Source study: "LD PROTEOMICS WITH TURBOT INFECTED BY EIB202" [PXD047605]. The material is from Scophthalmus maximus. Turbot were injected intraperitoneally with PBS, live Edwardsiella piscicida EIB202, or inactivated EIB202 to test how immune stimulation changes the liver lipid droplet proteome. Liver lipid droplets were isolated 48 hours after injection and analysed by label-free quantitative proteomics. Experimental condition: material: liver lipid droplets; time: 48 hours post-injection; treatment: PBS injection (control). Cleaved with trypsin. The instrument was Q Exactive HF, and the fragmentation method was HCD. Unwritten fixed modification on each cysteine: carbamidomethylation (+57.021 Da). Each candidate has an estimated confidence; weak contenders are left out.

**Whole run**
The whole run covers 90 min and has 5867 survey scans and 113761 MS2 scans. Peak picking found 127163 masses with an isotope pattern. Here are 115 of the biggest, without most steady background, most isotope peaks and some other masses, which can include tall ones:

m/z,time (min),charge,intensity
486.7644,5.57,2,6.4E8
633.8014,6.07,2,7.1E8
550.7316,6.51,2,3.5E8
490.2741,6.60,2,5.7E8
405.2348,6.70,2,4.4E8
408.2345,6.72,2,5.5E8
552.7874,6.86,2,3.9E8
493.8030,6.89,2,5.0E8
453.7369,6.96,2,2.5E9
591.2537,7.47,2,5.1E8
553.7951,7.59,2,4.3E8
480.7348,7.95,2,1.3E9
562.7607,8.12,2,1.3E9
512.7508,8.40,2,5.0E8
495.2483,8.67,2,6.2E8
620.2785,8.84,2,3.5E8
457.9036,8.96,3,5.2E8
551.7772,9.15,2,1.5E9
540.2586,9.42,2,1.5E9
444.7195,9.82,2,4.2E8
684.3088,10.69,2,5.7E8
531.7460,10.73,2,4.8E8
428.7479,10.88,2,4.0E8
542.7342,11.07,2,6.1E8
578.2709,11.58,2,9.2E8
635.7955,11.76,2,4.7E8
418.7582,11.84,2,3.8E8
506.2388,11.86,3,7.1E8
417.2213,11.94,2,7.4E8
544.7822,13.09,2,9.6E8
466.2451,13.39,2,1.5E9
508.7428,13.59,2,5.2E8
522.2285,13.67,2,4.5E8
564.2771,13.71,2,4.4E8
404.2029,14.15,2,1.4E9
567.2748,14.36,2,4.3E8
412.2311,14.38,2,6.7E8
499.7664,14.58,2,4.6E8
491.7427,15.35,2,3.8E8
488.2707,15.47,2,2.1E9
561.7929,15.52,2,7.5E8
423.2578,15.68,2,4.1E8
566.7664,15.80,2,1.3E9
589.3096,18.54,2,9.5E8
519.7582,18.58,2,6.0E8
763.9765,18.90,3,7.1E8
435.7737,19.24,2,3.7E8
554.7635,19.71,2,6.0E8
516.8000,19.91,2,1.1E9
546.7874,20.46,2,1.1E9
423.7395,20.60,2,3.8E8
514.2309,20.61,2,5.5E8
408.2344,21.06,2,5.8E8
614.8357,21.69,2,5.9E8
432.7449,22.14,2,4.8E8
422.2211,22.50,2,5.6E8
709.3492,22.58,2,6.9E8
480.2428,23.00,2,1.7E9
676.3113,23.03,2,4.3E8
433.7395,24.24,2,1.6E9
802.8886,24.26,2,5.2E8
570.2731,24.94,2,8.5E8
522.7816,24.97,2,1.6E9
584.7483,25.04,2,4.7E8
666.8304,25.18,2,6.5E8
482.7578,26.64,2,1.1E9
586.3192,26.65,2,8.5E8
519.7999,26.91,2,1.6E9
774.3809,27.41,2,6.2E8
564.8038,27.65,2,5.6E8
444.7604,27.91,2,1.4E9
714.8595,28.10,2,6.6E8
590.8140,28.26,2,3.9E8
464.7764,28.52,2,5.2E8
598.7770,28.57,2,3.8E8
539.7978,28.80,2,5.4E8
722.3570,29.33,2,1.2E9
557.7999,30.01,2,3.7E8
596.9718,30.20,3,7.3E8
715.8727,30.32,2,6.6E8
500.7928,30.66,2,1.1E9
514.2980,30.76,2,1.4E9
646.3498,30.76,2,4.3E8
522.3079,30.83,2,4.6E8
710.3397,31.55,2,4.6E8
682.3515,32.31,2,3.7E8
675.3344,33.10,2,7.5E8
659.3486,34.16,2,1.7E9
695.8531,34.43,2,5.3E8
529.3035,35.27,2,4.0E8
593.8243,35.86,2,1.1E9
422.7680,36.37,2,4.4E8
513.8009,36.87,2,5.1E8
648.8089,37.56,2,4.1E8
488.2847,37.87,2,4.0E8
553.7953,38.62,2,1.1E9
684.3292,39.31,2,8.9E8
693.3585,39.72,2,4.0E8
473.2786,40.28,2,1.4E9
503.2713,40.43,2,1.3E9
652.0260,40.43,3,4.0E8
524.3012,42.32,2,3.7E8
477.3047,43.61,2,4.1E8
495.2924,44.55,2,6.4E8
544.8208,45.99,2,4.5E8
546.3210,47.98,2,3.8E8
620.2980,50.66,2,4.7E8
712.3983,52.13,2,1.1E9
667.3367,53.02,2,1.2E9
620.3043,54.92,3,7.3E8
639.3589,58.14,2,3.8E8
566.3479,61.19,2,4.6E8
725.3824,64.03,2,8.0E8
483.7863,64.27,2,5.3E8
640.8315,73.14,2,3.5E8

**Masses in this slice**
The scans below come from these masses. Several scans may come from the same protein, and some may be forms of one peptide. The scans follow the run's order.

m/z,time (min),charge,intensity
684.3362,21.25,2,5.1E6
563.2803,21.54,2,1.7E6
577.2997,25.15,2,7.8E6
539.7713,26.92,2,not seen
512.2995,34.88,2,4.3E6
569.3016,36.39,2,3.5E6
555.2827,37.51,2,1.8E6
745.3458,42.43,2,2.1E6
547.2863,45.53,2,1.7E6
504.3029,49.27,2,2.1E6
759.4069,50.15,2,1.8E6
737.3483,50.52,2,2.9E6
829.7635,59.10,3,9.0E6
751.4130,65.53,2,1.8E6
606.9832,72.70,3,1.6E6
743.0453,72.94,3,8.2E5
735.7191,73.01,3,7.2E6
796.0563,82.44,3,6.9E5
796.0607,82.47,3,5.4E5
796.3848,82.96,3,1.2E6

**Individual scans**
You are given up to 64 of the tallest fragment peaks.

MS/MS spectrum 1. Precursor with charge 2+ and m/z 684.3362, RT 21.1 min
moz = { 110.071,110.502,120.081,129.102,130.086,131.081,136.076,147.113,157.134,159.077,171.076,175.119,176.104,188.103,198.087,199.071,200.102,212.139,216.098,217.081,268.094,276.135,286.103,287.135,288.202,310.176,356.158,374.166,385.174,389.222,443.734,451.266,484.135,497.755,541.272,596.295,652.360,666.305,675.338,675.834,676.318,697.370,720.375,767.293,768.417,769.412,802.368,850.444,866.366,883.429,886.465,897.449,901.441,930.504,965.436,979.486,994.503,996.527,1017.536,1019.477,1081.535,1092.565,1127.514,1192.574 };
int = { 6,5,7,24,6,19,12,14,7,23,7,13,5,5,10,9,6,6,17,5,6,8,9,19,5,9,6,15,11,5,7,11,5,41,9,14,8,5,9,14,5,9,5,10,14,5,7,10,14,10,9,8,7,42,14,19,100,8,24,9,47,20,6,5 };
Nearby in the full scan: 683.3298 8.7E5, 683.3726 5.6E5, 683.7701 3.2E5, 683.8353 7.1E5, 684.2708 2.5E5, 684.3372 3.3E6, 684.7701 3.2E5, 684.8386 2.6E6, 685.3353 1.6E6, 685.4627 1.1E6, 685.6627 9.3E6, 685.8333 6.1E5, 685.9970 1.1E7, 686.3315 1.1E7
Identified fragments:
* 131.081 = a2+
* 136.076 = immonium Y
* 159.077 = b2+
* 175.119 = y1+
* 188.103 = internal QS-CO
* 198.087 = internal QS-H2O
* 200.102 = internal AQ
* 216.098 = internal QS
* 287.135 = b3+
* 288.202 = y2+
* 356.158 = b4-H2O+
* 374.166 = b4+
* 385.174 = internal SPEA
* 451.266 = y3+
* 497.755 = y8++
* 541.272 = y9++
* 596.295 = y10-H2O++
* 697.370 = y5+
* 897.449 = y7+
* 930.504 = y8-CH4SO+
* 994.503 = y8+
* 1017.536 = y9-CH4SO+
* 1081.535 = y9+
* 1192.574 = y10-NH3+
ID: SAQSPEAM[Oxidation]VYLR (prob. 99%)
Protein: Apolipoprotein Bb, tandem duplicate 1 (apobb.1, A0A8D3B725)

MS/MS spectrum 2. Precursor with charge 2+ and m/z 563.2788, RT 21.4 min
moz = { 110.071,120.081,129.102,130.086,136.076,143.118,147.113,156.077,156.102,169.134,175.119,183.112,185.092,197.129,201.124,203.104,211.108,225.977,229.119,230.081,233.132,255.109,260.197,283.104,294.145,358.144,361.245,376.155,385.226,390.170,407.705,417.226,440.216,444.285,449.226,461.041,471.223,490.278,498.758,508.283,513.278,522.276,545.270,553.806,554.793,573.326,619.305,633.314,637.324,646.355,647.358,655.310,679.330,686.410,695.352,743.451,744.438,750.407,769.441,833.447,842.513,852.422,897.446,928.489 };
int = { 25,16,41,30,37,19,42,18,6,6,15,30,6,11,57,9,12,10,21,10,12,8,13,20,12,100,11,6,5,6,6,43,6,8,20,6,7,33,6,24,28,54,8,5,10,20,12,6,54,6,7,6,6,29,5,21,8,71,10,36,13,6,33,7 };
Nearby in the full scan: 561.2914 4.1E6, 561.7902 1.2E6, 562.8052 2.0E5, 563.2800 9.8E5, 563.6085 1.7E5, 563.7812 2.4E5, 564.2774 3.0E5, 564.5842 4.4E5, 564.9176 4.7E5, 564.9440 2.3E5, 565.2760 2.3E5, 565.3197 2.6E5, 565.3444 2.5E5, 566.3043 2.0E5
Identified fragments:
* 129.102 = y1-H2O+
* 130.086 = y1-NH3+
* 147.113 = y1+
* 201.124 = a2+
* 211.108 = b2-H2O+
* 229.119 = b2+
* 260.197 = y2+
* 358.144 = b3-H2O+
* 361.245 = y3+
* 376.155 = b3+
* 390.170 = internal M[Oxidation]LE
* 417.226 = y7-CH4SO++
* 440.216 = y7-H2O++
* 444.285 = y4-CH4SO+
* 449.226 = y7++
* 471.223 = b4-H2O+
* 498.758 = y8++
* 508.283 = y4+
* 573.326 = y5-CH4SO+
* 619.305 = y5-H2O+
* 637.324 = y5+
* 686.410 = y6-CH4SO+
* 750.407 = y6+
* 833.447 = y7-CH4SO+
* 897.446 = y7+
ID: EVM[Oxidation]LEM[Oxidation]TLK (prob. 99%)
Protein: Apolipoprotein Bb, tandem duplicate 1 (apobb.1, A0A8D3B725)

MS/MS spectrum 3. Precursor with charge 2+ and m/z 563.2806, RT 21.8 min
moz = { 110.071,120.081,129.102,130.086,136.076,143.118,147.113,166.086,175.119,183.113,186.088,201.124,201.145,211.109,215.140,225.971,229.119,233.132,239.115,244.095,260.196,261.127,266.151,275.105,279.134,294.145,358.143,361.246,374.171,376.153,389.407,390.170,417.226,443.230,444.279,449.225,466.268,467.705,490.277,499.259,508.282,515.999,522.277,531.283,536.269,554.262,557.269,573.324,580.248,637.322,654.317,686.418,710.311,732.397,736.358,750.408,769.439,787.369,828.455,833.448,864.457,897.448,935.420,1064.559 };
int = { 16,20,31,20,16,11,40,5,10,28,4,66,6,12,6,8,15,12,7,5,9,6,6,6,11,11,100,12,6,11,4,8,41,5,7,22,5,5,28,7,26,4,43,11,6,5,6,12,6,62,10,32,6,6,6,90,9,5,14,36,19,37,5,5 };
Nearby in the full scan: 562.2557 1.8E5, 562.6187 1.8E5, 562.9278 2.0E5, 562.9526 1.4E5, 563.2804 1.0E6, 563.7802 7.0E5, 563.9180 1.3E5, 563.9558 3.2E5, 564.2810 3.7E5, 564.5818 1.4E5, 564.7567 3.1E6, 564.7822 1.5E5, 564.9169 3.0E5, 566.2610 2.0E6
Same precursor as scan 2 and at about the same time. The peaks in common include scan 2's y1+, y2+, y3+, y4+, y5+, y6+, y7+ and y7++.
Identified fragments:
* 129.102 = y1-H2O+
* 130.086 = y1-NH3+
* 147.113 = y1+
* 201.124 = a2+
* 211.109 = b2-H2O+
* 215.140 = internal TL
* 229.119 = b2+
* 233.132 = internal M[Oxidation]L-CO
* 260.196 = y2+
* 261.127 = internal M[Oxidation]L
* 358.143 = b3-H2O+
* 361.246 = y3+
* 376.153 = b3+
* 390.170 = internal M[Oxidation]LE
* 417.226 = y7-CH4SO++
* 444.279 = y4-CH4SO+
* 449.225 = y7++
* 508.282 = y4+
* 531.283 = parent-CH4SO++
* 573.324 = y5-CH4SO+
* 637.322 = y5+
* 732.397 = y6-H2O+
* 750.408 = y6+
* 833.448 = y7-CH4SO+
* 897.448 = y7+
ID: EVM[Oxidation]LEM[Oxidation]TLK (prob. 99%)
Protein: Apolipoprotein Bb, tandem duplicate 1 (apobb.1, A0A8D3B725)

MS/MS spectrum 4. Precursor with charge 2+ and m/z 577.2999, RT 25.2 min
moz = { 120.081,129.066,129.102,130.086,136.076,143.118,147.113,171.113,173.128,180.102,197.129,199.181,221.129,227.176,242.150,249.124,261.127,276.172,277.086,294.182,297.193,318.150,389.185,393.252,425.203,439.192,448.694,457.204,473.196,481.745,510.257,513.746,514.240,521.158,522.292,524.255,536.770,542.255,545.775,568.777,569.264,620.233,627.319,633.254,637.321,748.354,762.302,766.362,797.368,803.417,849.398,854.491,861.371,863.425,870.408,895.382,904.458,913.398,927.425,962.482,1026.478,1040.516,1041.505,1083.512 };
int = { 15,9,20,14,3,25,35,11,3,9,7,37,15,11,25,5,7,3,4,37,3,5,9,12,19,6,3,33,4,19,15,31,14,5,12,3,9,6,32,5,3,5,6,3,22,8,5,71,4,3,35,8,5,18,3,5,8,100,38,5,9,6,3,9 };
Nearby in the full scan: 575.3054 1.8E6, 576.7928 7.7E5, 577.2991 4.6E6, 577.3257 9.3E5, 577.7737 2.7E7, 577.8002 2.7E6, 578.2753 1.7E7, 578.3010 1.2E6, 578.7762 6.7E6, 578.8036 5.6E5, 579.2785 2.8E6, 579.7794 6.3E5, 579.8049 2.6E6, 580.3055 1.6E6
Identified fragments:
* 129.102 = y1-H2O+
* 130.086 = y1-NH3+
* 136.076 = immonium Y
* 147.113 = y1+
* 199.181 = a2+
* 227.176 = b2+
* 457.204 = y3+
* 510.257 = b5-NH3+
* 514.240 = y4+
* 627.319 = y5+
* 863.425 = y8-CH4SO+
* 870.408 = y7+
* 927.425 = y8+
* 1040.516 = y9+
ID: LLGNELGYM[Oxidation]K (prob. 99%)
Protein: Apolipoprotein Bb, tandem duplicate 1 (apobb.1, A0A8D3B725)
Probably mixed in: AGLM[Oxidation]EDEVFK/2 at m/z 577.77, with b2+ 129.066, b3+ 242.150, y2+ 294.182, b4+ 389.185, y3+ 393.252, y4+ 522.292, b6+ 633.254, y5+ 637.321, b7+ 762.302, y6+ 766.362, b8+ 861.371, y7+ 913.398, y8+ 1026.478, y9+ 1083.512

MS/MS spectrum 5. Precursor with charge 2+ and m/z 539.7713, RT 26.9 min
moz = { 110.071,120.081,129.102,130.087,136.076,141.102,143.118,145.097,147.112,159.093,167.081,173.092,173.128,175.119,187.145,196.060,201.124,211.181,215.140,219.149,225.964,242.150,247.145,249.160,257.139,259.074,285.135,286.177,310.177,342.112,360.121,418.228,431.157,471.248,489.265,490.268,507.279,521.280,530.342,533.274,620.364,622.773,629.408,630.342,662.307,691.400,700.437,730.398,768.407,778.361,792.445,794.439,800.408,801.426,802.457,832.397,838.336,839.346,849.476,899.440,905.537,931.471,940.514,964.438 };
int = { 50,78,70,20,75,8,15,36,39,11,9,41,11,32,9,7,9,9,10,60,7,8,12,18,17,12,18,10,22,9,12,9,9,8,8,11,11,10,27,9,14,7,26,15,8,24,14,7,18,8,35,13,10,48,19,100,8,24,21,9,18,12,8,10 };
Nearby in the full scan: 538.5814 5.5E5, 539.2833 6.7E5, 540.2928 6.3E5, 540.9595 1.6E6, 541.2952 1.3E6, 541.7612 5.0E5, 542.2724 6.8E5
Identified fragments:
* 120.081 = immonium F
* 175.119 = y1+
* 219.149 = a2+
* 247.145 = b2+
* 630.342 = y5+
* 832.397 = y7+
* 931.471 = y8+
ID: FVSDNMPLR (prob. 95%)
Protein: Apolipoprotein Bb, tandem duplicate 1 (apobb.1, A0A8D3B725)

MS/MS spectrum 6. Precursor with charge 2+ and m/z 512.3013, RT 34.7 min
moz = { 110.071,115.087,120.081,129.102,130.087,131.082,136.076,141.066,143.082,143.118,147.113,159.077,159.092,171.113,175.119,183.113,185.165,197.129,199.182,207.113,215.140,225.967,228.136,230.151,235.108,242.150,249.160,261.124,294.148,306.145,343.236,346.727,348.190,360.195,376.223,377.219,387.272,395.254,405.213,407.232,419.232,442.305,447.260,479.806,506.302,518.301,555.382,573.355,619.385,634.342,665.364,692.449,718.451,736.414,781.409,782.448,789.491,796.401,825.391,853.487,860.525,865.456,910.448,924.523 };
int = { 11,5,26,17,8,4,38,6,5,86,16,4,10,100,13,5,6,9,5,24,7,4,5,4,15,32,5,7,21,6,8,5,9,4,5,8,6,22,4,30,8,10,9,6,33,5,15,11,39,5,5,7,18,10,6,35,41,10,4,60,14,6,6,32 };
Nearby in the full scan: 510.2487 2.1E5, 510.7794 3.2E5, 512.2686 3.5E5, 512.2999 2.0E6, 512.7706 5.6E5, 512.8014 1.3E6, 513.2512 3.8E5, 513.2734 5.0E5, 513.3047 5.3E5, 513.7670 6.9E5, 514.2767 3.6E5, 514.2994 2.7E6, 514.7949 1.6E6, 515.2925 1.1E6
Identified fragments:
* 115.087 = internal AA-CO
* 129.102 = y1-H2O+
* 130.087 = y1-NH3+
* 136.076 = immonium Y
* 143.082 = internal AA
* 143.118 = a2+
* 147.113 = y1+
* 171.113 = b2+
* 207.113 = internal AY-CO
* 230.151 = y2-CH4SO+
* 235.108 = internal AY
* 242.150 = b3+
* 261.124 = internal LM[Oxidation]
* 294.148 = y2+
* 306.145 = internal AAY
* 343.236 = y3-CH4SO+
* 348.190 = internal AYL
* 360.195 = internal VLM[Oxidation]
* 376.223 = internal YLV
* 377.219 = a4+
* 405.213 = b4+
* 407.232 = y3+
* 419.232 = internal AAYL
* 442.305 = y4-CH4SO+
* 447.260 = internal AYLV
* 506.302 = y4+
* 518.301 = b5+
* 619.385 = y5+
* 718.451 = y6-CH4SO+
* 782.448 = y6+
* 789.491 = y7-CH4SO+
* 853.487 = y7+
* 860.525 = y8-CH4SO+
* 924.523 = y8+
ID: VAAYLVLM[Oxidation]K (prob. 99%)
Protein: Apolipoprotein Bb, tandem duplicate 1 (apobb.1, A0A8D3B725)

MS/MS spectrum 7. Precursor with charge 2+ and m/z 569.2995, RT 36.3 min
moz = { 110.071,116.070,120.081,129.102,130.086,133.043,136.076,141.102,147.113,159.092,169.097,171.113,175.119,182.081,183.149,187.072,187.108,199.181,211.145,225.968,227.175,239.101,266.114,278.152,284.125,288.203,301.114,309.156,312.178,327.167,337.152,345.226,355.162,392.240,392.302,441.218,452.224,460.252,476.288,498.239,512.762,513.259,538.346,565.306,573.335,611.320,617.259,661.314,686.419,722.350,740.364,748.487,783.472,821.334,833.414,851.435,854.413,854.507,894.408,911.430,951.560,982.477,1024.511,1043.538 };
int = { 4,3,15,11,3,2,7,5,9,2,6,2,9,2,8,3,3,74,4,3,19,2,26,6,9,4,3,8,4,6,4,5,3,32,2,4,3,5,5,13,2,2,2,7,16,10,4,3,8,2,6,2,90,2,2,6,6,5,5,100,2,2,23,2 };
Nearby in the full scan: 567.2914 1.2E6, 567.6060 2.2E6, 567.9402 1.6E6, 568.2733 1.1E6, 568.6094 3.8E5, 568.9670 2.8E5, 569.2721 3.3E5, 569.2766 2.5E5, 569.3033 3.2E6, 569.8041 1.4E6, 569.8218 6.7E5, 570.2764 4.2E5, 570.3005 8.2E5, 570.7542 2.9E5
Compared with scan 4, this peptide measures about 16.00 Da lighter. Shared peaks include that scan's b2+ and y1+. Shifted by that mass: scan 4's y4+ to 498.239, y5+ to 611.320, y7+ to 854.413, y8+ to 911.430, y9+ to 1024.511.
Identified fragments:
* 129.102 = y1-H2O+
* 130.086 = y1-NH3+
* 136.076 = immonium Y
* 147.113 = y1+
* 171.113 = internal LG
* 199.181 = a2+
* 227.175 = b2+
* 278.152 = y2+
* 301.114 = internal GNE
* 441.218 = y3+
* 498.239 = y4+
* 512.762 = y9++
* 513.259 = y9++ 13C
* 611.320 = y5+
* 722.350 = y6-H2O+
* 740.364 = y6+
* 854.413 = y7+
* 894.408 = y8-NH3+
* 911.430 = y8+
* 1024.511 = y9+
ID: LLGNELGYMK (prob. 90%)
Protein: Apolipoprotein Bb, tandem duplicate 1 (apobb.1, A0A8D3B725)

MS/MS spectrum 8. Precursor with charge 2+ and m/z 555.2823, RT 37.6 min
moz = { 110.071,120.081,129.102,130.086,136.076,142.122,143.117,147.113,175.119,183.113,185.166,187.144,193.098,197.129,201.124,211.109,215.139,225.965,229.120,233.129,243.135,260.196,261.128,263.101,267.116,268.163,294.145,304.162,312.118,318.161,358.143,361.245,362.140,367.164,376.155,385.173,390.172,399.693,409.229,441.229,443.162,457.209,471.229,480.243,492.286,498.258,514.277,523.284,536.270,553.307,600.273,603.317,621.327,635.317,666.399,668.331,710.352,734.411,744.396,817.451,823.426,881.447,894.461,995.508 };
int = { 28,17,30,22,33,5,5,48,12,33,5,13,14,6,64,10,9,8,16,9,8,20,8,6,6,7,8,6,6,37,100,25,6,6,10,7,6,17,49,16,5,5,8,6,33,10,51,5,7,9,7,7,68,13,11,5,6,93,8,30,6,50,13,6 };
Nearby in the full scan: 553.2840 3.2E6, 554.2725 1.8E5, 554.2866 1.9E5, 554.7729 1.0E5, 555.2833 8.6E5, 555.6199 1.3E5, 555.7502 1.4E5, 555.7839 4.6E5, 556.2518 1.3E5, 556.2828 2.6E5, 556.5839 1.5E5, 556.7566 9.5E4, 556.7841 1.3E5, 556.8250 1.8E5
Relative to scan 2, this peptide measures about 15.99 Da lighter. The peaks in common include scan 2's b2+, b3+, y1+, y2+ and y3+. Moved by the same mass, divided by the ion's charge: scan 2's y4+ to 492.286, y5+ to 621.327, y6+ to 734.411, y7+ to 881.447, y7++ to 441.229.
Identified fragments:
* 129.102 = y1-H2O+
* 130.086 = y1-NH3+
* 147.113 = y1+
* 187.144 = internal TL-CO
* 197.129 = internal TL-H2O
* 201.124 = a2+
* 211.109 = b2-H2O+
* 215.139 = internal TL
* 229.120 = b2+
* 243.135 = internal LE
* 260.196 = y2+
* 261.128 = internal M[Oxidation]L
* 358.143 = b3-H2O+
* 361.245 = y3+
* 362.140 = internal EMT
* 376.155 = b3+
* 390.172 = internal M[Oxidation]LE
* 409.229 = y7-CH4SO++
* 441.229 = y7++
* 471.229 = b4-H2O+
* 492.286 = y4+
* 523.284 = parent-CH4SO++
* 600.273 = b5-H2O+
* 603.317 = y5-H2O+
* 621.327 = y5+
* 734.411 = y6+
* 817.451 = y7-CH4SO+
* 881.447 = y7+
ID: EVM[Oxidation]LEMTLK (prob. 99%)
Protein: Apolipoprotein Bb, tandem duplicate 1 (apobb.1, A0A8D3B725)

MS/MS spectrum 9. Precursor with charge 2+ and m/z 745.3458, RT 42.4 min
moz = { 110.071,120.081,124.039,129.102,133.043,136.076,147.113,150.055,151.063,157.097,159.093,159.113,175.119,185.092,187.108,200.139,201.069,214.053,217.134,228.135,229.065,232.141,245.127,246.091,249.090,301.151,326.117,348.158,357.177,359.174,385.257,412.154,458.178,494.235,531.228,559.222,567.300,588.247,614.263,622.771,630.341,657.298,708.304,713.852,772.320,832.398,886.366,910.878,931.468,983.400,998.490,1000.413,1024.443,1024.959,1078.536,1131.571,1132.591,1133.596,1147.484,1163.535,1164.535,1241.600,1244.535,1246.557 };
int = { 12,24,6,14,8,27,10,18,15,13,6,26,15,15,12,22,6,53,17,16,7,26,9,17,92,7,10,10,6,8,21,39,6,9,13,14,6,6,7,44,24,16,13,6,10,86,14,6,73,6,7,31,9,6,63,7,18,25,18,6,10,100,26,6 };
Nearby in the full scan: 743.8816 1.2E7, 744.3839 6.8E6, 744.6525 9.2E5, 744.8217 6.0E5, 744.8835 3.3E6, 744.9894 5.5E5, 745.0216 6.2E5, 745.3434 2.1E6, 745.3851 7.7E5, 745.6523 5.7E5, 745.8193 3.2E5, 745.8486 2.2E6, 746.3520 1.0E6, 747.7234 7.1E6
Relative to scan 5, this peptide measures about 411.15 Da heavier. Recurring here: that scan's y1+, y5+, y7+ and y8+.
Identified fragments:
* 120.081 = immonium F
* 136.076 = immonium Y
* 159.113 = internal VS-CO
* 175.119 = y1+
* 185.092 = b2-CH4SO+
* 187.108 = internal VS
* 246.091 = internal NM
* 249.090 = b2+
* 348.158 = b3-CH4SO+
* 385.257 = y3+
* 412.154 = b3+
* 458.178 = internal M[Oxidation]YF
* 531.228 = a4+
* 559.222 = b4+
* 630.341 = y5+
* 832.398 = y7+
* 931.468 = y8+
* 1078.536 = y9+
* 1241.600 = y10+
ID: TM[Oxidation]YFVSDNMPLR (prob. 99%)
Protein: Apolipoprotein Bb, tandem duplicate 1 (apobb.1, A0A8D3B725)

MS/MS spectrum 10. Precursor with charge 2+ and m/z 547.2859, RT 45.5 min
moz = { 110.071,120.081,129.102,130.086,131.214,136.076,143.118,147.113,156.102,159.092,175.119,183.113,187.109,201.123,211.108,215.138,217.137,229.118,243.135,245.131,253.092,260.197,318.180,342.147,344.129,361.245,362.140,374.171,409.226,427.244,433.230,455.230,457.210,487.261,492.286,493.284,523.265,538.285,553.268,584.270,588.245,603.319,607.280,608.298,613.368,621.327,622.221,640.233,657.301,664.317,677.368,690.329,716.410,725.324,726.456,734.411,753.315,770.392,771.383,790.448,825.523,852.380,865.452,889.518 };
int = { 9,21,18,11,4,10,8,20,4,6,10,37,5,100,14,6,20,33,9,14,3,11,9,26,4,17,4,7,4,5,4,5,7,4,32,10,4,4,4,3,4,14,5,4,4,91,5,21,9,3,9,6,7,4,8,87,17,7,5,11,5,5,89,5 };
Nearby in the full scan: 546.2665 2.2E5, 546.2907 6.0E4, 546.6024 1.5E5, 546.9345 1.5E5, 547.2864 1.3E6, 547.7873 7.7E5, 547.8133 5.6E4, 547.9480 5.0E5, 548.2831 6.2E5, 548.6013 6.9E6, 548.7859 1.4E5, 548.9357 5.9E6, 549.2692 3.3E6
Compared with scan 8, the neutral mass is about 15.99 Da lighter. Shared peaks include scan 8's b2+, y1+, y2+, y3+, y4+, y5+ and y6+. Shifted by that mass, divided by the ion's charge: scan 8's y7+ to 865.452, y7++ to 433.230.
Identified fragments:
* 129.102 = y1-H2O+
* 130.086 = y1-NH3+
* 147.113 = y1+
* 201.123 = a2+
* 211.108 = b2-H2O+
* 215.138 = internal TL
* 217.137 = internal ML-CO
* 229.118 = b2+
* 243.135 = internal LE
* 245.131 = internal ML
* 260.197 = y2+
* 342.147 = b3-H2O+
* 344.129 = internal EMT-H2O
* 361.245 = y3+
* 362.140 = internal EMT
* 433.230 = y7++
* 455.230 = b4-H2O+
* 492.286 = y4+
* 538.285 = parent-H2O++
* 584.270 = b5-H2O+
* 603.319 = y5-H2O+
* 621.327 = y5+
* 734.411 = y6+
* 865.452 = y7+
ID: EVMLEMTLK (prob. 99%)
Protein: Apolipoprotein Bb, tandem duplicate 1 (apobb.1, A0A8D3B725)

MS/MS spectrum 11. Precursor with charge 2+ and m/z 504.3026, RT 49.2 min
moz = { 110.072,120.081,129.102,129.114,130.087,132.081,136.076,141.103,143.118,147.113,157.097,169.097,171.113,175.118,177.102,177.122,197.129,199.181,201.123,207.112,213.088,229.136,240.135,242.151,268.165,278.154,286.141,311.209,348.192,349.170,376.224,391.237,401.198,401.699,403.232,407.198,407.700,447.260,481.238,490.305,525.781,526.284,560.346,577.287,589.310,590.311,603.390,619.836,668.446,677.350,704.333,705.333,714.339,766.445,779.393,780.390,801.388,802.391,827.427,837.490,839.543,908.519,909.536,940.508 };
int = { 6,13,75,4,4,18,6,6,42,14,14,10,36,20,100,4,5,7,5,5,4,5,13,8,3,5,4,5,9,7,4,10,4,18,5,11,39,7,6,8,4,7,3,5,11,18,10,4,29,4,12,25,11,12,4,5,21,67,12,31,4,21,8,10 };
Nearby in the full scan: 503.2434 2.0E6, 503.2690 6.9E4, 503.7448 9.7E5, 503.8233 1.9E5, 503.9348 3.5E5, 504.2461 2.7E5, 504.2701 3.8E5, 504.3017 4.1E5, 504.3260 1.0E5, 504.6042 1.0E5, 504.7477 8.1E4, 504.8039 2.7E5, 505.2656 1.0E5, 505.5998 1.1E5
Relative to scan 6, this peptide measures about 16.00 Da lighter. Shared peaks include that scan's b2+, b3+ and y1+. Moved by the same mass: that scan's y2+ to 278.154, y3+ to 391.237, y4+ to 490.305, y5+ to 603.390, y7+ to 837.490.
Identified fragments:
* 129.102 = y1-H2O+
* 130.087 = y1-NH3+
* 136.076 = immonium Y
* 143.118 = a2+
* 147.113 = y1+
* 171.113 = b2+
* 242.151 = b3+
* 278.154 = y2+
* 348.192 = internal AYL
* 376.224 = internal YLV
* 391.237 = y3+
* 447.260 = internal AYLV
* 490.305 = y4+
* 603.390 = y5+
* 837.490 = y7+
* 908.519 = y8+
ID: VAAYLVLMK (prob. 99%)
Protein: Apolipoprotein Bb, tandem duplicate 1 (apobb.1, A0A8D3B725)
Probably mixed in: GVDGLQLLHLDSDK/3 at m/z 503.94, with b2+ 157.097, y3+ 349.170, y5+ 577.287, y6+ 714.339, y7+ 827.427, y8+ 940.508

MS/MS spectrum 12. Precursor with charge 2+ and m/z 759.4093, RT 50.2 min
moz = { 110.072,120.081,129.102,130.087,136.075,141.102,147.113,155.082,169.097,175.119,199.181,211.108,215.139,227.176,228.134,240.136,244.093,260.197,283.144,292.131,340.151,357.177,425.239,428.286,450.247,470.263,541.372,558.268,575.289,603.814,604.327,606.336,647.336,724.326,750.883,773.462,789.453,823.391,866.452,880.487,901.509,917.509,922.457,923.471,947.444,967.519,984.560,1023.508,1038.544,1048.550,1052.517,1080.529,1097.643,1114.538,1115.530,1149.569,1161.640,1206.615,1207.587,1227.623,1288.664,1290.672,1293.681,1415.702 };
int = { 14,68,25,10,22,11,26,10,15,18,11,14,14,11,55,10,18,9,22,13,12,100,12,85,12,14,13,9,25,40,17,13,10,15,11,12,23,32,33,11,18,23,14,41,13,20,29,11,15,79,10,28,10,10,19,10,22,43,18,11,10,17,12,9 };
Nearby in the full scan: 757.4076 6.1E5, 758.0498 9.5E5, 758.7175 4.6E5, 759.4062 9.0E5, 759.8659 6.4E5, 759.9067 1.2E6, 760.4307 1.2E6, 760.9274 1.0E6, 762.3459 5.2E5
Identified fragments:
* 129.102 = y1-H2O+
* 130.087 = y1-NH3+
* 147.113 = y1+
* 211.108 = b2-NH3+
* 228.134 = b2+
* 260.197 = y2+
* 340.151 = b3-NH3+
* 357.177 = b3+
* 428.286 = y4+
* 470.263 = b4+
* 541.372 = y5+
* 750.883 = parent-NH3++
* 789.453 = y7+
* 917.509 = y8+
* 984.560 = y9-CH4SO+
* 1048.550 = y9+
* 1097.643 = y10-CH4SO+
* 1161.640 = y10+
* 1290.672 = y11+
ID: LNEIMQTM[Oxidation]LPALK (prob. 90%); or LNEIM[Oxidation]QTMLPALK (prob. 5%)
These differ only in where the modification sits.
Protein: Apolipoprotein Bb, tandem duplicate 1 (apobb.1, A0A8D3B725)
Probably mixed in: FYGPEGPYGVFAGR/2 at m/z 758.87, with y1+ 175.119, y4+ 450.247, y6+ 606.336, y8+ 866.452, y9+ 923.471, y10+ 1052.517, y11+ 1149.569

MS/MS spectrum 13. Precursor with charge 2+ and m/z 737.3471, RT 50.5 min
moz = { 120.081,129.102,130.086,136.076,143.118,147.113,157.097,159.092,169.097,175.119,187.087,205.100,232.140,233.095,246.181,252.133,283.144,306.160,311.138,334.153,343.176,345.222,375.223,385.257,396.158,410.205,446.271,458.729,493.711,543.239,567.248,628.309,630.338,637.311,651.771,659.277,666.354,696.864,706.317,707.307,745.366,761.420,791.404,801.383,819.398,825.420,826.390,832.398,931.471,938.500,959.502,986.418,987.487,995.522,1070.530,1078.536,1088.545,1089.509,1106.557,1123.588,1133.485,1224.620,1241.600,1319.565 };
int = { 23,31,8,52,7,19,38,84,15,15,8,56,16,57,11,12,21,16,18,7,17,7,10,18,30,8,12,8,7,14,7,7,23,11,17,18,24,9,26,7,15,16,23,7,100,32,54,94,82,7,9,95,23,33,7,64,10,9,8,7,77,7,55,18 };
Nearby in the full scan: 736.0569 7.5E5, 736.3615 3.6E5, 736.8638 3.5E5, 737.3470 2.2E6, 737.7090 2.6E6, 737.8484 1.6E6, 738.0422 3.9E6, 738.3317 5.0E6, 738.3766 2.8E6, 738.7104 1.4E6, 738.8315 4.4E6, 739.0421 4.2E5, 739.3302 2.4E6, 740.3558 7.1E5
Relative to scan 9, the neutral mass is about 16.00 Da lighter. Recurring here: scan 9's y1+, y3+, y5+, y7+, y8+, y9+ and y10+. Moved by the same mass: scan 9's b2+ to 233.095, b3+ to 396.158.
Identified fragments:
* 120.081 = immonium F
* 136.076 = immonium Y
* 175.119 = y1+
* 205.100 = a2+
* 233.095 = b2+
* 385.257 = y3+
* 396.158 = b3+
* 410.205 = internal YFV
* 630.338 = y5+
* 745.366 = y6+
* 832.398 = y7+
* 931.471 = y8+
* 1078.536 = y9+
* 1241.600 = y10+
ID: TMYFVSDNMPLR (prob. 99%)
Protein: Apolipoprotein Bb, tandem duplicate 1 (apobb.1, A0A8D3B725)
Probably mixed in: QREEYLPATQGLGM[Oxidation]FVEVK/3 at m/z 737.71, with y1+ 147.113, y2+ 246.181, y3+ 375.223, b5+ 706.317, b6+ 819.398, y7+ 825.420, y8+ 938.500, b8+ 987.487, y9+ 995.522, y10+ 1123.588

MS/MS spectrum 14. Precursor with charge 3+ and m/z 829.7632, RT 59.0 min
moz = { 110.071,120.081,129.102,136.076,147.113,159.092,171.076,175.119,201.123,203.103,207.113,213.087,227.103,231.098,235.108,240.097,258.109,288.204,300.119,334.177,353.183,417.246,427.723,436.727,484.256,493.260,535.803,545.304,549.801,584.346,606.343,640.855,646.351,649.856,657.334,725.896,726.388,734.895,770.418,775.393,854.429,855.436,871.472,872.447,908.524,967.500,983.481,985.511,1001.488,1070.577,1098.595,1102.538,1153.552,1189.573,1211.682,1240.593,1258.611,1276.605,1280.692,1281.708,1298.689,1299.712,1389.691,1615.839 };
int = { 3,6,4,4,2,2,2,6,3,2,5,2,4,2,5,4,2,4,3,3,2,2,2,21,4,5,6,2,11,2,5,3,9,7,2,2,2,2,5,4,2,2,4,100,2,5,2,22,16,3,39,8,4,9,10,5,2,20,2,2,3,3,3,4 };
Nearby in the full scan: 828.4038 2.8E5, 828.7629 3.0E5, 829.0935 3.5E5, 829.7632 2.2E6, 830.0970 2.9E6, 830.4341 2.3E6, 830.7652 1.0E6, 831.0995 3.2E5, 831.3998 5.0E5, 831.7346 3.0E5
Identified fragments:
* 110.071 = immonium H
* 120.081 = immonium F
* 175.119 = y1+
* 201.123 = internal LS
* 203.103 = internal TE-CO
* 207.113 = a2+
* 213.087 = internal TE-H2O
* 227.103 = internal EP
* 231.098 = internal TE
* 235.108 = b2+
* 240.097 = internal QE-H2O
* 258.109 = internal QE
* 288.204 = y2+
* 334.177 = b3+
* 417.246 = y3+
* 427.723 = y7-H2O++
* 436.727 = y7++
* 484.256 = b9-H2O++
* 493.260 = b9++
* 545.304 = y4+
* 549.801 = b10++
* 606.343 = b11++
* 640.855 = b12-H2O++
* 646.351 = y5+
* 649.856 = b12++
* 657.334 = b6+
* 734.895 = b14-H2O++
* 770.418 = b7+
* 775.393 = y6+
* 854.429 = y7-H2O+
* 855.436 = y7-H2O+ 13C
* 871.472 = b8+
* 872.447 = y7+
* 967.500 = b9-H2O+
* 983.481 = y8-H2O+
* 985.511 = b9+
* 1001.488 = y8+
* 1098.595 = b10+
* 1102.538 = y9+
* 1189.573 = y10+
* 1211.682 = b11+
* 1276.605 = y11+
* 1280.692 = b12-H2O+
* 1389.691 = y12+
* 1615.839 = b15+
ID: SFVVSHITNILSSTEPETQELR (prob. 99%)
Protein: Apolipoprotein Bb, tandem duplicate 1 (apobb.1, A0A8D3B725)

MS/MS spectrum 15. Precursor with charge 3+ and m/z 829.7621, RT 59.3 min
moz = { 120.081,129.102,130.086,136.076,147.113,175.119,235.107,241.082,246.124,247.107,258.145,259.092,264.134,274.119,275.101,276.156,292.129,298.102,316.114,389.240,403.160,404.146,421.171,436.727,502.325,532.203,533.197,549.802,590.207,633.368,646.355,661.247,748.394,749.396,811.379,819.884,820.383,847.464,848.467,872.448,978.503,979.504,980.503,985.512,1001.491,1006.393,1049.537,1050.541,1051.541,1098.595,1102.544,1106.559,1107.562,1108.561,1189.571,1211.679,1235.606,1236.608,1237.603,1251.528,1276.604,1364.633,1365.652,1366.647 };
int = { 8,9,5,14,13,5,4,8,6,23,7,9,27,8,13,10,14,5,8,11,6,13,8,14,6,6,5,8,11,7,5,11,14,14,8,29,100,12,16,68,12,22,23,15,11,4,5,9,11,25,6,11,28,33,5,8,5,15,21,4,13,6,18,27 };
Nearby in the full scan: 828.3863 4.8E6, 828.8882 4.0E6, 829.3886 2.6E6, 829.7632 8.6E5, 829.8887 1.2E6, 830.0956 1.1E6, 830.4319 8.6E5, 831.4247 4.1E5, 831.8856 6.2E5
Same precursor as scan 14 and at about the same time. The peaks in common include that scan's y1+, y5+, y7+, y7++, y8+, y9+, y10+ and y11+.
Identified fragments:
* 120.081 = immonium F
* 175.119 = y1+
* 235.107 = b2+
* 436.727 = y7++
* 549.802 = b10++
* 646.355 = y5+
* 872.448 = y7+
* 985.512 = b9+
* 1001.491 = y8+
* 1098.595 = b10+
* 1102.544 = y9+
* 1189.571 = y10+
* 1211.679 = b11+
* 1276.604 = y11+
ID: SFVVSHITNILSSTEPETQELR (prob. 90%)
Protein: Apolipoprotein Bb, tandem duplicate 1 (apobb.1, A0A8D3B725)
Probably mixed in: QYEEGAMVDMLLEK/2 at m/z 828.38, with y1+ 147.113, y2+ 276.156, b2+ 292.129, y3+ 389.240, b3+ 421.171, y4+ 502.325, y5+ 633.368, y6+ 748.394, y7+ 847.464, y8+ 978.503, y9+ 1049.537, y10+ 1106.559, y11+ 1235.606

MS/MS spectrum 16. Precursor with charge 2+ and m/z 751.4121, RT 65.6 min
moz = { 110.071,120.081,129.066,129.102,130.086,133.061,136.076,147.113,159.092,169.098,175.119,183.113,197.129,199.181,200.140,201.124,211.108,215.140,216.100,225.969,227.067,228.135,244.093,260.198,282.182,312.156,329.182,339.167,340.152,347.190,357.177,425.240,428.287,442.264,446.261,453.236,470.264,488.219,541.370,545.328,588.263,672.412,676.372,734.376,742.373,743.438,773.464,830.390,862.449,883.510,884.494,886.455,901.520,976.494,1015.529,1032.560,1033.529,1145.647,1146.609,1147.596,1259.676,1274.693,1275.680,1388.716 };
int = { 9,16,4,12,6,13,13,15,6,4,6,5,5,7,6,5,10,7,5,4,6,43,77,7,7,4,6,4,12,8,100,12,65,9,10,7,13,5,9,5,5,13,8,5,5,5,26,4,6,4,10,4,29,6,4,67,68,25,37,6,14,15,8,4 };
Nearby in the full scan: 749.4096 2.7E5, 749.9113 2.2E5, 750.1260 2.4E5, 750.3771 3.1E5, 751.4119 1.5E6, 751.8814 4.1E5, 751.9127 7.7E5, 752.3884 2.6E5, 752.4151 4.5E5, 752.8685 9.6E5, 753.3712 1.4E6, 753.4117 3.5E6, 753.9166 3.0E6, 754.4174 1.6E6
Relative to scan 12, the neutral mass is about 15.99 Da lighter. The peaks in common include scan 12's b2+, b3+, b4+, y1+, y2+, y4+ and y5+. Moved by the same mass: scan 12's y7+ to 773.464, y8+ to 901.520, y9+ to 1032.560, y10+ to 1145.647, y11+ to 1274.693.
Identified fragments:
* 129.102 = y1-H2O+
* 130.086 = y1-NH3+
* 147.113 = y1+
* 169.098 = internal PA
* 200.140 = a2+
* 211.108 = b2-NH3+
* 216.100 = internal NE-CO
* 228.135 = b2+
* 244.093 = internal NE
* 260.198 = y2+
* 282.182 = internal LPA
* 329.182 = a3+
* 339.167 = b3-H2O+
* 340.152 = b3-NH3+
* 357.177 = b3+
* 428.287 = y4+
* 442.264 = a4+
* 453.236 = b4-NH3+
* 470.264 = b4+
* 488.219 = internal NEIM
* 541.370 = y5+
* 672.412 = y6+
* 773.464 = y7+
* 883.510 = y8-H2O+
* 884.494 = y8-NH3+
* 901.520 = y8+
* 1015.529 = y9-NH3+
* 1032.560 = y9+
* 1145.647 = y10+
* 1274.693 = y11+
ID: LNEIMQTMLPALK (prob. 99%)
Protein: Apolipoprotein Bb, tandem duplicate 1 (apobb.1, A0A8D3B725)

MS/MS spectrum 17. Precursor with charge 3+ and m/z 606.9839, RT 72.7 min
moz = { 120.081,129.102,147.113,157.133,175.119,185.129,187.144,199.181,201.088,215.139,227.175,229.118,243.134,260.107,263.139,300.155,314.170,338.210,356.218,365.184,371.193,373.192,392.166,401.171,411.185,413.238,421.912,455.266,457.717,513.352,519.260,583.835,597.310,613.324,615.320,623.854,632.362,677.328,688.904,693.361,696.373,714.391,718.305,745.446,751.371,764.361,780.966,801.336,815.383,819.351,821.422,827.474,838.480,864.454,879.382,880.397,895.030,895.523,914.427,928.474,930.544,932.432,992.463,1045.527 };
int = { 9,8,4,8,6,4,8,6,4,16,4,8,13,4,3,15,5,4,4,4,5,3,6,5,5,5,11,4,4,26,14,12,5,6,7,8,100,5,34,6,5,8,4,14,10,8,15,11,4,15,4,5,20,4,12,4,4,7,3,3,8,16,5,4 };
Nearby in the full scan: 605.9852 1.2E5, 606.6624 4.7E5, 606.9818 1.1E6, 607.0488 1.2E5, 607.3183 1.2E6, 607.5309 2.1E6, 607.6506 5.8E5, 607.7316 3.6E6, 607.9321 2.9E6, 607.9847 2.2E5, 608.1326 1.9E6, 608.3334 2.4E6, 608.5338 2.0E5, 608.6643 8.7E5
Identified fragments:
* 129.102 = y1-H2O+
* 147.113 = y1+
* 215.139 = a2+
* 243.134 = b2+
* 338.210 = b3-H2O+
* 356.218 = b3+
* 519.260 = y4+
* 597.310 = b5-H2O+
* 615.320 = b5+
* 677.328 = y6+
* 696.373 = b6-H2O+
* 714.391 = b6+
* 764.361 = y7+
* 827.474 = b7+
* 879.382 = y8+
* 928.474 = y9-CH4SO+
* 992.463 = y9+
ID: EILMQVLLDSASPM[Oxidation]QK (prob. 99%)
Protein: Apolipoprotein Bb, tandem duplicate 1 (apobb.1, A0A8D3B725)

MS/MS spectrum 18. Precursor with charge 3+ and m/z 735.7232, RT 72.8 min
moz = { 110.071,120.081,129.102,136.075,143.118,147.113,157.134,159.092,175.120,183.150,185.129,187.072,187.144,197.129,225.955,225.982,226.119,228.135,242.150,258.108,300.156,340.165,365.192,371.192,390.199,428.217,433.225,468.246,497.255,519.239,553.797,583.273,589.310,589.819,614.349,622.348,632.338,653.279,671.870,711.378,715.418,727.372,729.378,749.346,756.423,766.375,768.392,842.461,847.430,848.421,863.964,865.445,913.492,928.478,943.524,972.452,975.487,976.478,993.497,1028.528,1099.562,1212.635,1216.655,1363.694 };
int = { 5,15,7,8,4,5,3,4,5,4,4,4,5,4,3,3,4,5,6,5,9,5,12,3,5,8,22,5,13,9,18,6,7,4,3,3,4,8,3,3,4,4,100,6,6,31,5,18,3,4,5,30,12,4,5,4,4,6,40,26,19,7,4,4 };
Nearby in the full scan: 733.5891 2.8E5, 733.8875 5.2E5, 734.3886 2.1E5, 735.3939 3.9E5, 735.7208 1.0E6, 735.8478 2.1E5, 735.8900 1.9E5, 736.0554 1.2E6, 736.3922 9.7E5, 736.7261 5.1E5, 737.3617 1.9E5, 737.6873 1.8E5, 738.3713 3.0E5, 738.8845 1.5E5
Identified fragments:
* 129.102 = y1-H2O+
* 147.113 = y1+
* 157.134 = internal LA-CO
* 185.129 = internal LA
* 187.072 = internal AD
* 226.119 = internal PQ
* 228.135 = internal VQ
* 242.150 = internal QL
* 258.108 = internal EQ
* 300.156 = internal LAD
* 340.165 = b3+
* 365.192 = y6++
* 371.192 = internal IEQ
* 390.199 = y3+
* 428.217 = internal QLAD
* 468.246 = internal PIEQ
* 519.239 = y4+
* 583.273 = internal PIEQD
* 653.279 = b6+
* 711.378 = y6-H2O+
* 729.378 = y6+
* 749.346 = b7-NH3+
* 766.375 = b7+
* 842.461 = y7+
* 847.430 = b8-H2O+
* 848.421 = b8-NH3+
* 865.445 = b8+
* 913.492 = y8+
* 975.487 = b9-H2O+
* 976.478 = b9-NH3+
* 993.497 = b9+
* 1028.528 = y9+
* 1099.562 = y10+
* 1212.635 = y11+
* 1363.694 = b13+
ID: NPQPSELVQLADALPIEQDK (prob. 90%)
Protein: Apolipoprotein Bb, tandem duplicate 1 (apobb.1, A0A8D3B725)

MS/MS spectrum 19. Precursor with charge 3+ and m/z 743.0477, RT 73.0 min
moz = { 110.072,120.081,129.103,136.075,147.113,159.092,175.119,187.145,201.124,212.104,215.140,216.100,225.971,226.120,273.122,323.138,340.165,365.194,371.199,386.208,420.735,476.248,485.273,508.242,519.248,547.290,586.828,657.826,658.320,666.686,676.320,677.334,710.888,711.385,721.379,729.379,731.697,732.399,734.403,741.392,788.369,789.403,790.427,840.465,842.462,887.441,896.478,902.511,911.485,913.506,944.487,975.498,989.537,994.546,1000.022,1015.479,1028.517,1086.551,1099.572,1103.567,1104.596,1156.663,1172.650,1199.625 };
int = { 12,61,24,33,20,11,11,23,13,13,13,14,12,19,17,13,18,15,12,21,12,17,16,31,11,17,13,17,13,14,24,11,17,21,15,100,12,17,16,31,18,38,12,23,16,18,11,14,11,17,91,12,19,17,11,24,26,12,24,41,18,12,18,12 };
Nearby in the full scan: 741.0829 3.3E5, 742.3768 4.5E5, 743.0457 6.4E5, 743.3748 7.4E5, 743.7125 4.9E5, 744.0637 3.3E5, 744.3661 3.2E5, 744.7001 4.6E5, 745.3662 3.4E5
Against scan 18, this peptide measures about 21.97 Da heavier. Shared peaks include scan 18's y1+, y4+, y6+, y6++, y7+, y8+, y9+ and y10+. Moved by the same mass: scan 18's b9+ to 1015.479.
Identified fragments:
* 129.103 = y1-H2O+
* 147.113 = y1+
* 212.104 = b2+
* 323.138 = b3-NH3+
* 340.165 = b3+
* 365.194 = y6++
* 519.248 = y4+
* 711.385 = y13-H2O++
* 729.379 = y6+
* 788.369 = b7+
* 842.462 = y7+
* 887.441 = y16-NH3++
* 896.478 = y8-NH3+
* 913.506 = y8+
* 944.487 = y17++
* 1000.022 = y18-NH3++
* 1015.479 = b9+
* 1028.517 = y9+
* 1099.572 = y10+
* 1199.625 = b11+
ID: NPQPSELVQLADALPIEQDK plus a sodium ion in place of a proton (+21.982 Da), site not determined (prob. 90%)
Protein: Apolipoprotein Bb, tandem duplicate 1 (apobb.1, A0A8D3B725)

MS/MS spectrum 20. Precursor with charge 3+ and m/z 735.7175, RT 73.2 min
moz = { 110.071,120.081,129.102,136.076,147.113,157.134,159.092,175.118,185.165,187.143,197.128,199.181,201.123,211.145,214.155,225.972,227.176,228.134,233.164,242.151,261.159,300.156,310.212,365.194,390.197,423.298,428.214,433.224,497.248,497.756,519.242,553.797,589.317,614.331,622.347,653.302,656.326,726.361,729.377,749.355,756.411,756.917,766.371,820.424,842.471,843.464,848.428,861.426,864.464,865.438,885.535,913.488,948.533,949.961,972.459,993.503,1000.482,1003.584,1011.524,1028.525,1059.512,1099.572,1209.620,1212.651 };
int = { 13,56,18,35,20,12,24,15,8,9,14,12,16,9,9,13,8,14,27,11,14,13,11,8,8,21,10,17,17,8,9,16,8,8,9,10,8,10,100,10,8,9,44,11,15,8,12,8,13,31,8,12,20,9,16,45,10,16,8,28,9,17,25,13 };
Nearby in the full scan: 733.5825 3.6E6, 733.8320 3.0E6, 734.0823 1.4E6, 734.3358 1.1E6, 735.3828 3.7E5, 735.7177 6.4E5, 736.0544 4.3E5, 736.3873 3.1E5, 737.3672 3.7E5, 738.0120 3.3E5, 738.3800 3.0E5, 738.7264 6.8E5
The same precursor as scan 18 and at about the same time. The peaks in common include scan 18's y4+, y6+, y6++, y7+, y8+, y9+, y10+ and y11+.
Identified fragments:
* 129.102 = y1-H2O+
* 147.113 = y1+
* 300.156 = internal LAD
* 365.194 = y6++
* 390.197 = y3+
* 428.214 = internal QLAD
* 519.242 = y4+
* 653.302 = b6+
* 729.377 = y6+
* 749.355 = b7-NH3+
* 766.371 = b7+
* 842.471 = y7+
* 848.428 = b8-NH3+
* 865.438 = b8+
* 913.488 = y8+
* 993.503 = b9+
* 1028.525 = y9+
* 1099.572 = y10+
* 1212.651 = y11+
ID: NPQPSELVQLADALPIEQDK (prob. 99%)
Protein: Apolipoprotein Bb, tandem duplicate 1 (apobb.1, A0A8D3B725)

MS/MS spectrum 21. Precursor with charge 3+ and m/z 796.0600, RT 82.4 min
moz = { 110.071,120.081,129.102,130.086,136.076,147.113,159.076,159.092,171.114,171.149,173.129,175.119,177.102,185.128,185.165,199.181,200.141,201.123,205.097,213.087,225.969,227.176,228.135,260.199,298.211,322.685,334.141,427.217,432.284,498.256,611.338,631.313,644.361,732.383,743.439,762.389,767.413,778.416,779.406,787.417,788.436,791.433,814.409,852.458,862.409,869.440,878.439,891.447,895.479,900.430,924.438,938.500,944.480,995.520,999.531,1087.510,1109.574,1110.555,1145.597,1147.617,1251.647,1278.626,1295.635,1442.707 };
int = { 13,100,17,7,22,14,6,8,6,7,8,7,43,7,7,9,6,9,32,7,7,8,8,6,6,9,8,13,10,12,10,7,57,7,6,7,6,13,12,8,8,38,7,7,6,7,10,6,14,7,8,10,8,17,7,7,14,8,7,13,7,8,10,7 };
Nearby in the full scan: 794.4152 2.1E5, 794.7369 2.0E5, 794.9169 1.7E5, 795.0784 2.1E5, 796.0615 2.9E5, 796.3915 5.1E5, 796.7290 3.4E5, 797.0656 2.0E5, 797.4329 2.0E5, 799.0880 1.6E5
Identified fragments:
* 120.081 = immonium F
* 129.102 = y1-H2O+
* 130.086 = y1-NH3+
* 147.113 = y1+
* 173.129 = internal TV-CO
* 177.102 = a2+
* 185.128 = internal AL
* 201.123 = internal TV
* 205.097 = b2+
* 213.087 = internal PD
* 260.199 = y2+
* 322.685 = y6++
* 334.141 = b3+
* 432.284 = y4+
* 498.256 = y9++
* 611.338 = internal PTVEAL
* 631.313 = b6+
* 644.361 = y6+
* 791.433 = y7+
* 869.440 = y16-H2O++
* 878.439 = y16++
* 938.500 = y8+
* 944.480 = b9+
* 995.520 = y9+
* 1109.574 = y10+
* 1295.635 = y12+
* 1442.707 = y13+
ID: GFEPTVEALFGENGFFPDTALK (prob. 99%)
Protein: Apolipoprotein Bb, tandem duplicate 1 (apobb.1, A0A8D3B725)

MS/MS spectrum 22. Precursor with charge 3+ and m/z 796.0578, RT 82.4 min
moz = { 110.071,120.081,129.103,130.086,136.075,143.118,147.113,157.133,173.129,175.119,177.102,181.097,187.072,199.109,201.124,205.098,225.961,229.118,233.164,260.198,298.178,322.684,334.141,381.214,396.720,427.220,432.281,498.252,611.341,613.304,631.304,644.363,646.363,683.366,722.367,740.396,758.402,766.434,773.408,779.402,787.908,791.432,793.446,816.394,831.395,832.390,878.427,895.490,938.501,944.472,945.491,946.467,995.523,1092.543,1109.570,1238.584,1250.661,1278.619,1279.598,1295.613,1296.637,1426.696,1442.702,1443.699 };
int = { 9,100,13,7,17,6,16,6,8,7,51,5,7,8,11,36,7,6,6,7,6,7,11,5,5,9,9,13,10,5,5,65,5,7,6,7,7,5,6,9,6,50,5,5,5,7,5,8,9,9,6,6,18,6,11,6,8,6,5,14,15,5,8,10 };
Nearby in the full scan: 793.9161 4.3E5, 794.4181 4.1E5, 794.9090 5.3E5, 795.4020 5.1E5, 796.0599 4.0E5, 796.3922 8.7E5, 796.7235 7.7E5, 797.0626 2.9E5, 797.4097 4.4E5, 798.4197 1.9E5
Same precursor as scan 21 and at about the same time. The peaks in common include scan 21's y6++, y7+, y8+, y9+, y10+, y12+, y13+ and y16++.
Identified fragments:
* 120.081 = immonium F
* 129.103 = y1-H2O+
* 130.086 = y1-NH3+
* 147.113 = y1+
* 173.129 = internal TV-CO
* 177.102 = a2+
* 181.097 = internal PT-H2O
* 187.072 = internal GE
* 199.109 = internal PT
* 201.124 = internal TV
* 205.098 = b2+
* 229.118 = internal VE
* 260.198 = y2+
* 298.178 = internal PTV
* 322.684 = y6++
* 334.141 = b3+
* 427.220 = internal EPTV
* 432.281 = y4+
* 611.341 = internal PTVEAL
* 613.304 = b6-H2O+
* 631.304 = b6+
* 644.363 = y6+
* 791.432 = y7+
* 831.395 = b8+
* 878.427 = y16++
* 938.501 = y8+
* 944.472 = b9+
* 995.523 = y9+
* 1092.543 = y10-NH3+
* 1109.570 = y10+
* 1278.619 = y12-NH3+
* 1295.613 = y12+
* 1442.702 = y13+
* 1443.699 = y13+ 13C
ID: GFEPTVEALFGENGFFPDTALK (prob. 99%)
Protein: Apolipoprotein Bb, tandem duplicate 1 (apobb.1, A0A8D3B725)

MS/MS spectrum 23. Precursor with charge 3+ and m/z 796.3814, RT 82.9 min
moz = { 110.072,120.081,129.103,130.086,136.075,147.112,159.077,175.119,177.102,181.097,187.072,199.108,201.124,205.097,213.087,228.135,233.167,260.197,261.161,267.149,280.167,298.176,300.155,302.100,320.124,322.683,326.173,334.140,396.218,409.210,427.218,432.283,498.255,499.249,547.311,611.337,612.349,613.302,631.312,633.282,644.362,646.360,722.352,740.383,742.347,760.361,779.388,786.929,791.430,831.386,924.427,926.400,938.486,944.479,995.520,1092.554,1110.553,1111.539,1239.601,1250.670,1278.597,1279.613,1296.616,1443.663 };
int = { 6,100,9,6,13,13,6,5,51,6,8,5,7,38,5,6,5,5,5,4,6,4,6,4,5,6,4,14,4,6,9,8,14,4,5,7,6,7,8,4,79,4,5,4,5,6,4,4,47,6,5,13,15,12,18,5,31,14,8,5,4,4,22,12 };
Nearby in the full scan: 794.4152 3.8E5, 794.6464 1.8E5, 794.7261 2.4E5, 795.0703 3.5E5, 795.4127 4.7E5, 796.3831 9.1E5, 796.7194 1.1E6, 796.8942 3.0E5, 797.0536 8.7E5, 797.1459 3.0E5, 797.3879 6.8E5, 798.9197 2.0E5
Relative to scan 21, this peptide measures about 0.96 Da heavier. The peaks in common include that scan's y2+, y4+, y6+, y6++, y7+, y8+, y9+ and y9++. Shifted by that mass: that scan's y10+ to 1110.553, y12+ to 1296.616, y13+ to 1443.663.
Identified fragments:
* 120.081 = immonium F
* 129.103 = y1-H2O+
* 130.086 = y1-NH3+
* 147.112 = y1+
* 159.077 = internal GE-CO
* 177.102 = a2+
* 181.097 = internal PT-H2O
* 187.072 = internal GE
* 199.108 = internal PT
* 201.124 = internal TV
* 205.097 = b2+
* 213.087 = internal PD
* 233.167 = internal LF-CO
* 260.197 = y2+
* 261.161 = internal LF
* 280.167 = internal PTV-H2O
* 298.176 = internal PTV
* 300.155 = internal VEA
* 302.100 = internal GEN[Deamidated]
* 320.124 = internal N[Deamidated]GF
* 322.683 = y6++
* 334.140 = b3+
* 396.218 = y7++
* 427.218 = internal EPTV
* 432.283 = y4+
* 498.255 = y9++
* 547.311 = y5+
* 611.337 = internal PTVEAL
* 613.302 = b6-H2O+
* 631.312 = b6+
* 644.362 = y6+
* 722.352 = y13++
* 742.347 = b7-H2O+
* 760.361 = b7+
* 791.430 = y7+
* 831.386 = b8+
* 938.486 = y8+
* 944.479 = b9+
* 995.520 = y9+
* 1092.554 = y10-H2O+
* 1110.553 = y10+
* 1239.601 = y11+
* 1278.597 = y12-H2O+
* 1296.616 = y12+
* 1443.663 = y13+
ID: GFEPTVEALFGEN[Deamidated]GFFPDTALK (prob. 90%)
Protein: Apolipoprotein Bb, tandem duplicate 1 (apobb.1, A0A8D3B725)

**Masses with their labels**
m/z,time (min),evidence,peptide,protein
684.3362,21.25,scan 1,SAQSPEAM[Oxidation]VYLR,apobb.1
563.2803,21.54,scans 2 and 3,EVM[Oxidation]LEM[Oxidation]TLK,apobb.1
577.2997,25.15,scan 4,LLGNELGYM[Oxidation]K,apobb.1
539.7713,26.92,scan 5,FVSDNMPLR,apobb.1
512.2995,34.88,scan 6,VAAYLVLM[Oxidation]K,apobb.1
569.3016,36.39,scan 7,LLGNELGYMK,apobb.1
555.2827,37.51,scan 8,EVM[Oxidation]LEMTLK,apobb.1
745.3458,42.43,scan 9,TM[Oxidation]YFVSDNMPLR,apobb.1
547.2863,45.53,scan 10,EVMLEMTLK,apobb.1
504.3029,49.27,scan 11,VAAYLVLMK,apobb.1
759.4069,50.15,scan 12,LNEIMQTM[Oxidation]LPALK (site uncertain),apobb.1
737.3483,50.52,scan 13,TMYFVSDNMPLR,apobb.1
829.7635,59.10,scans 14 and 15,SFVVSHITNILSSTEPETQELR,apobb.1
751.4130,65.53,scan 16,LNEIMQTMLPALK,apobb.1
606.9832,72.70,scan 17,EILMQVLLDSASPM[Oxidation]QK,apobb.1
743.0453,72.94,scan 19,"NPQPSELVQLADALPIEQDK and a sodium ion in place of a proton (+21.982 Da), position not fixed by the fragments",apobb.1
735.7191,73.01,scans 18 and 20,NPQPSELVQLADALPIEQDK,apobb.1
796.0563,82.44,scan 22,GFEPTVEALFGENGFFPDTALK,apobb.1
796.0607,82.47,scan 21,GFEPTVEALFGENGFFPDTALK,apobb.1
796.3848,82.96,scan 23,GFEPTVEALFGEN[Deamidated]GFFPDTALK,apobb.1

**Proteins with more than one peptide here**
- Scans 1, 2, 3, 4, 5, 6, 7, 8, 9, 10, 11, 12, 13, 14, 15, 16, 17, 18, 19, 20, 21, 22 and 23: 11 peptides of Apolipoprotein Bb, tandem duplicate 1 (apobb.1, A0A8D3B725). These scans cover residues 525-540, 542-570, 574-595, 640-648, 665-711 and 740-761 of its 3807 residues.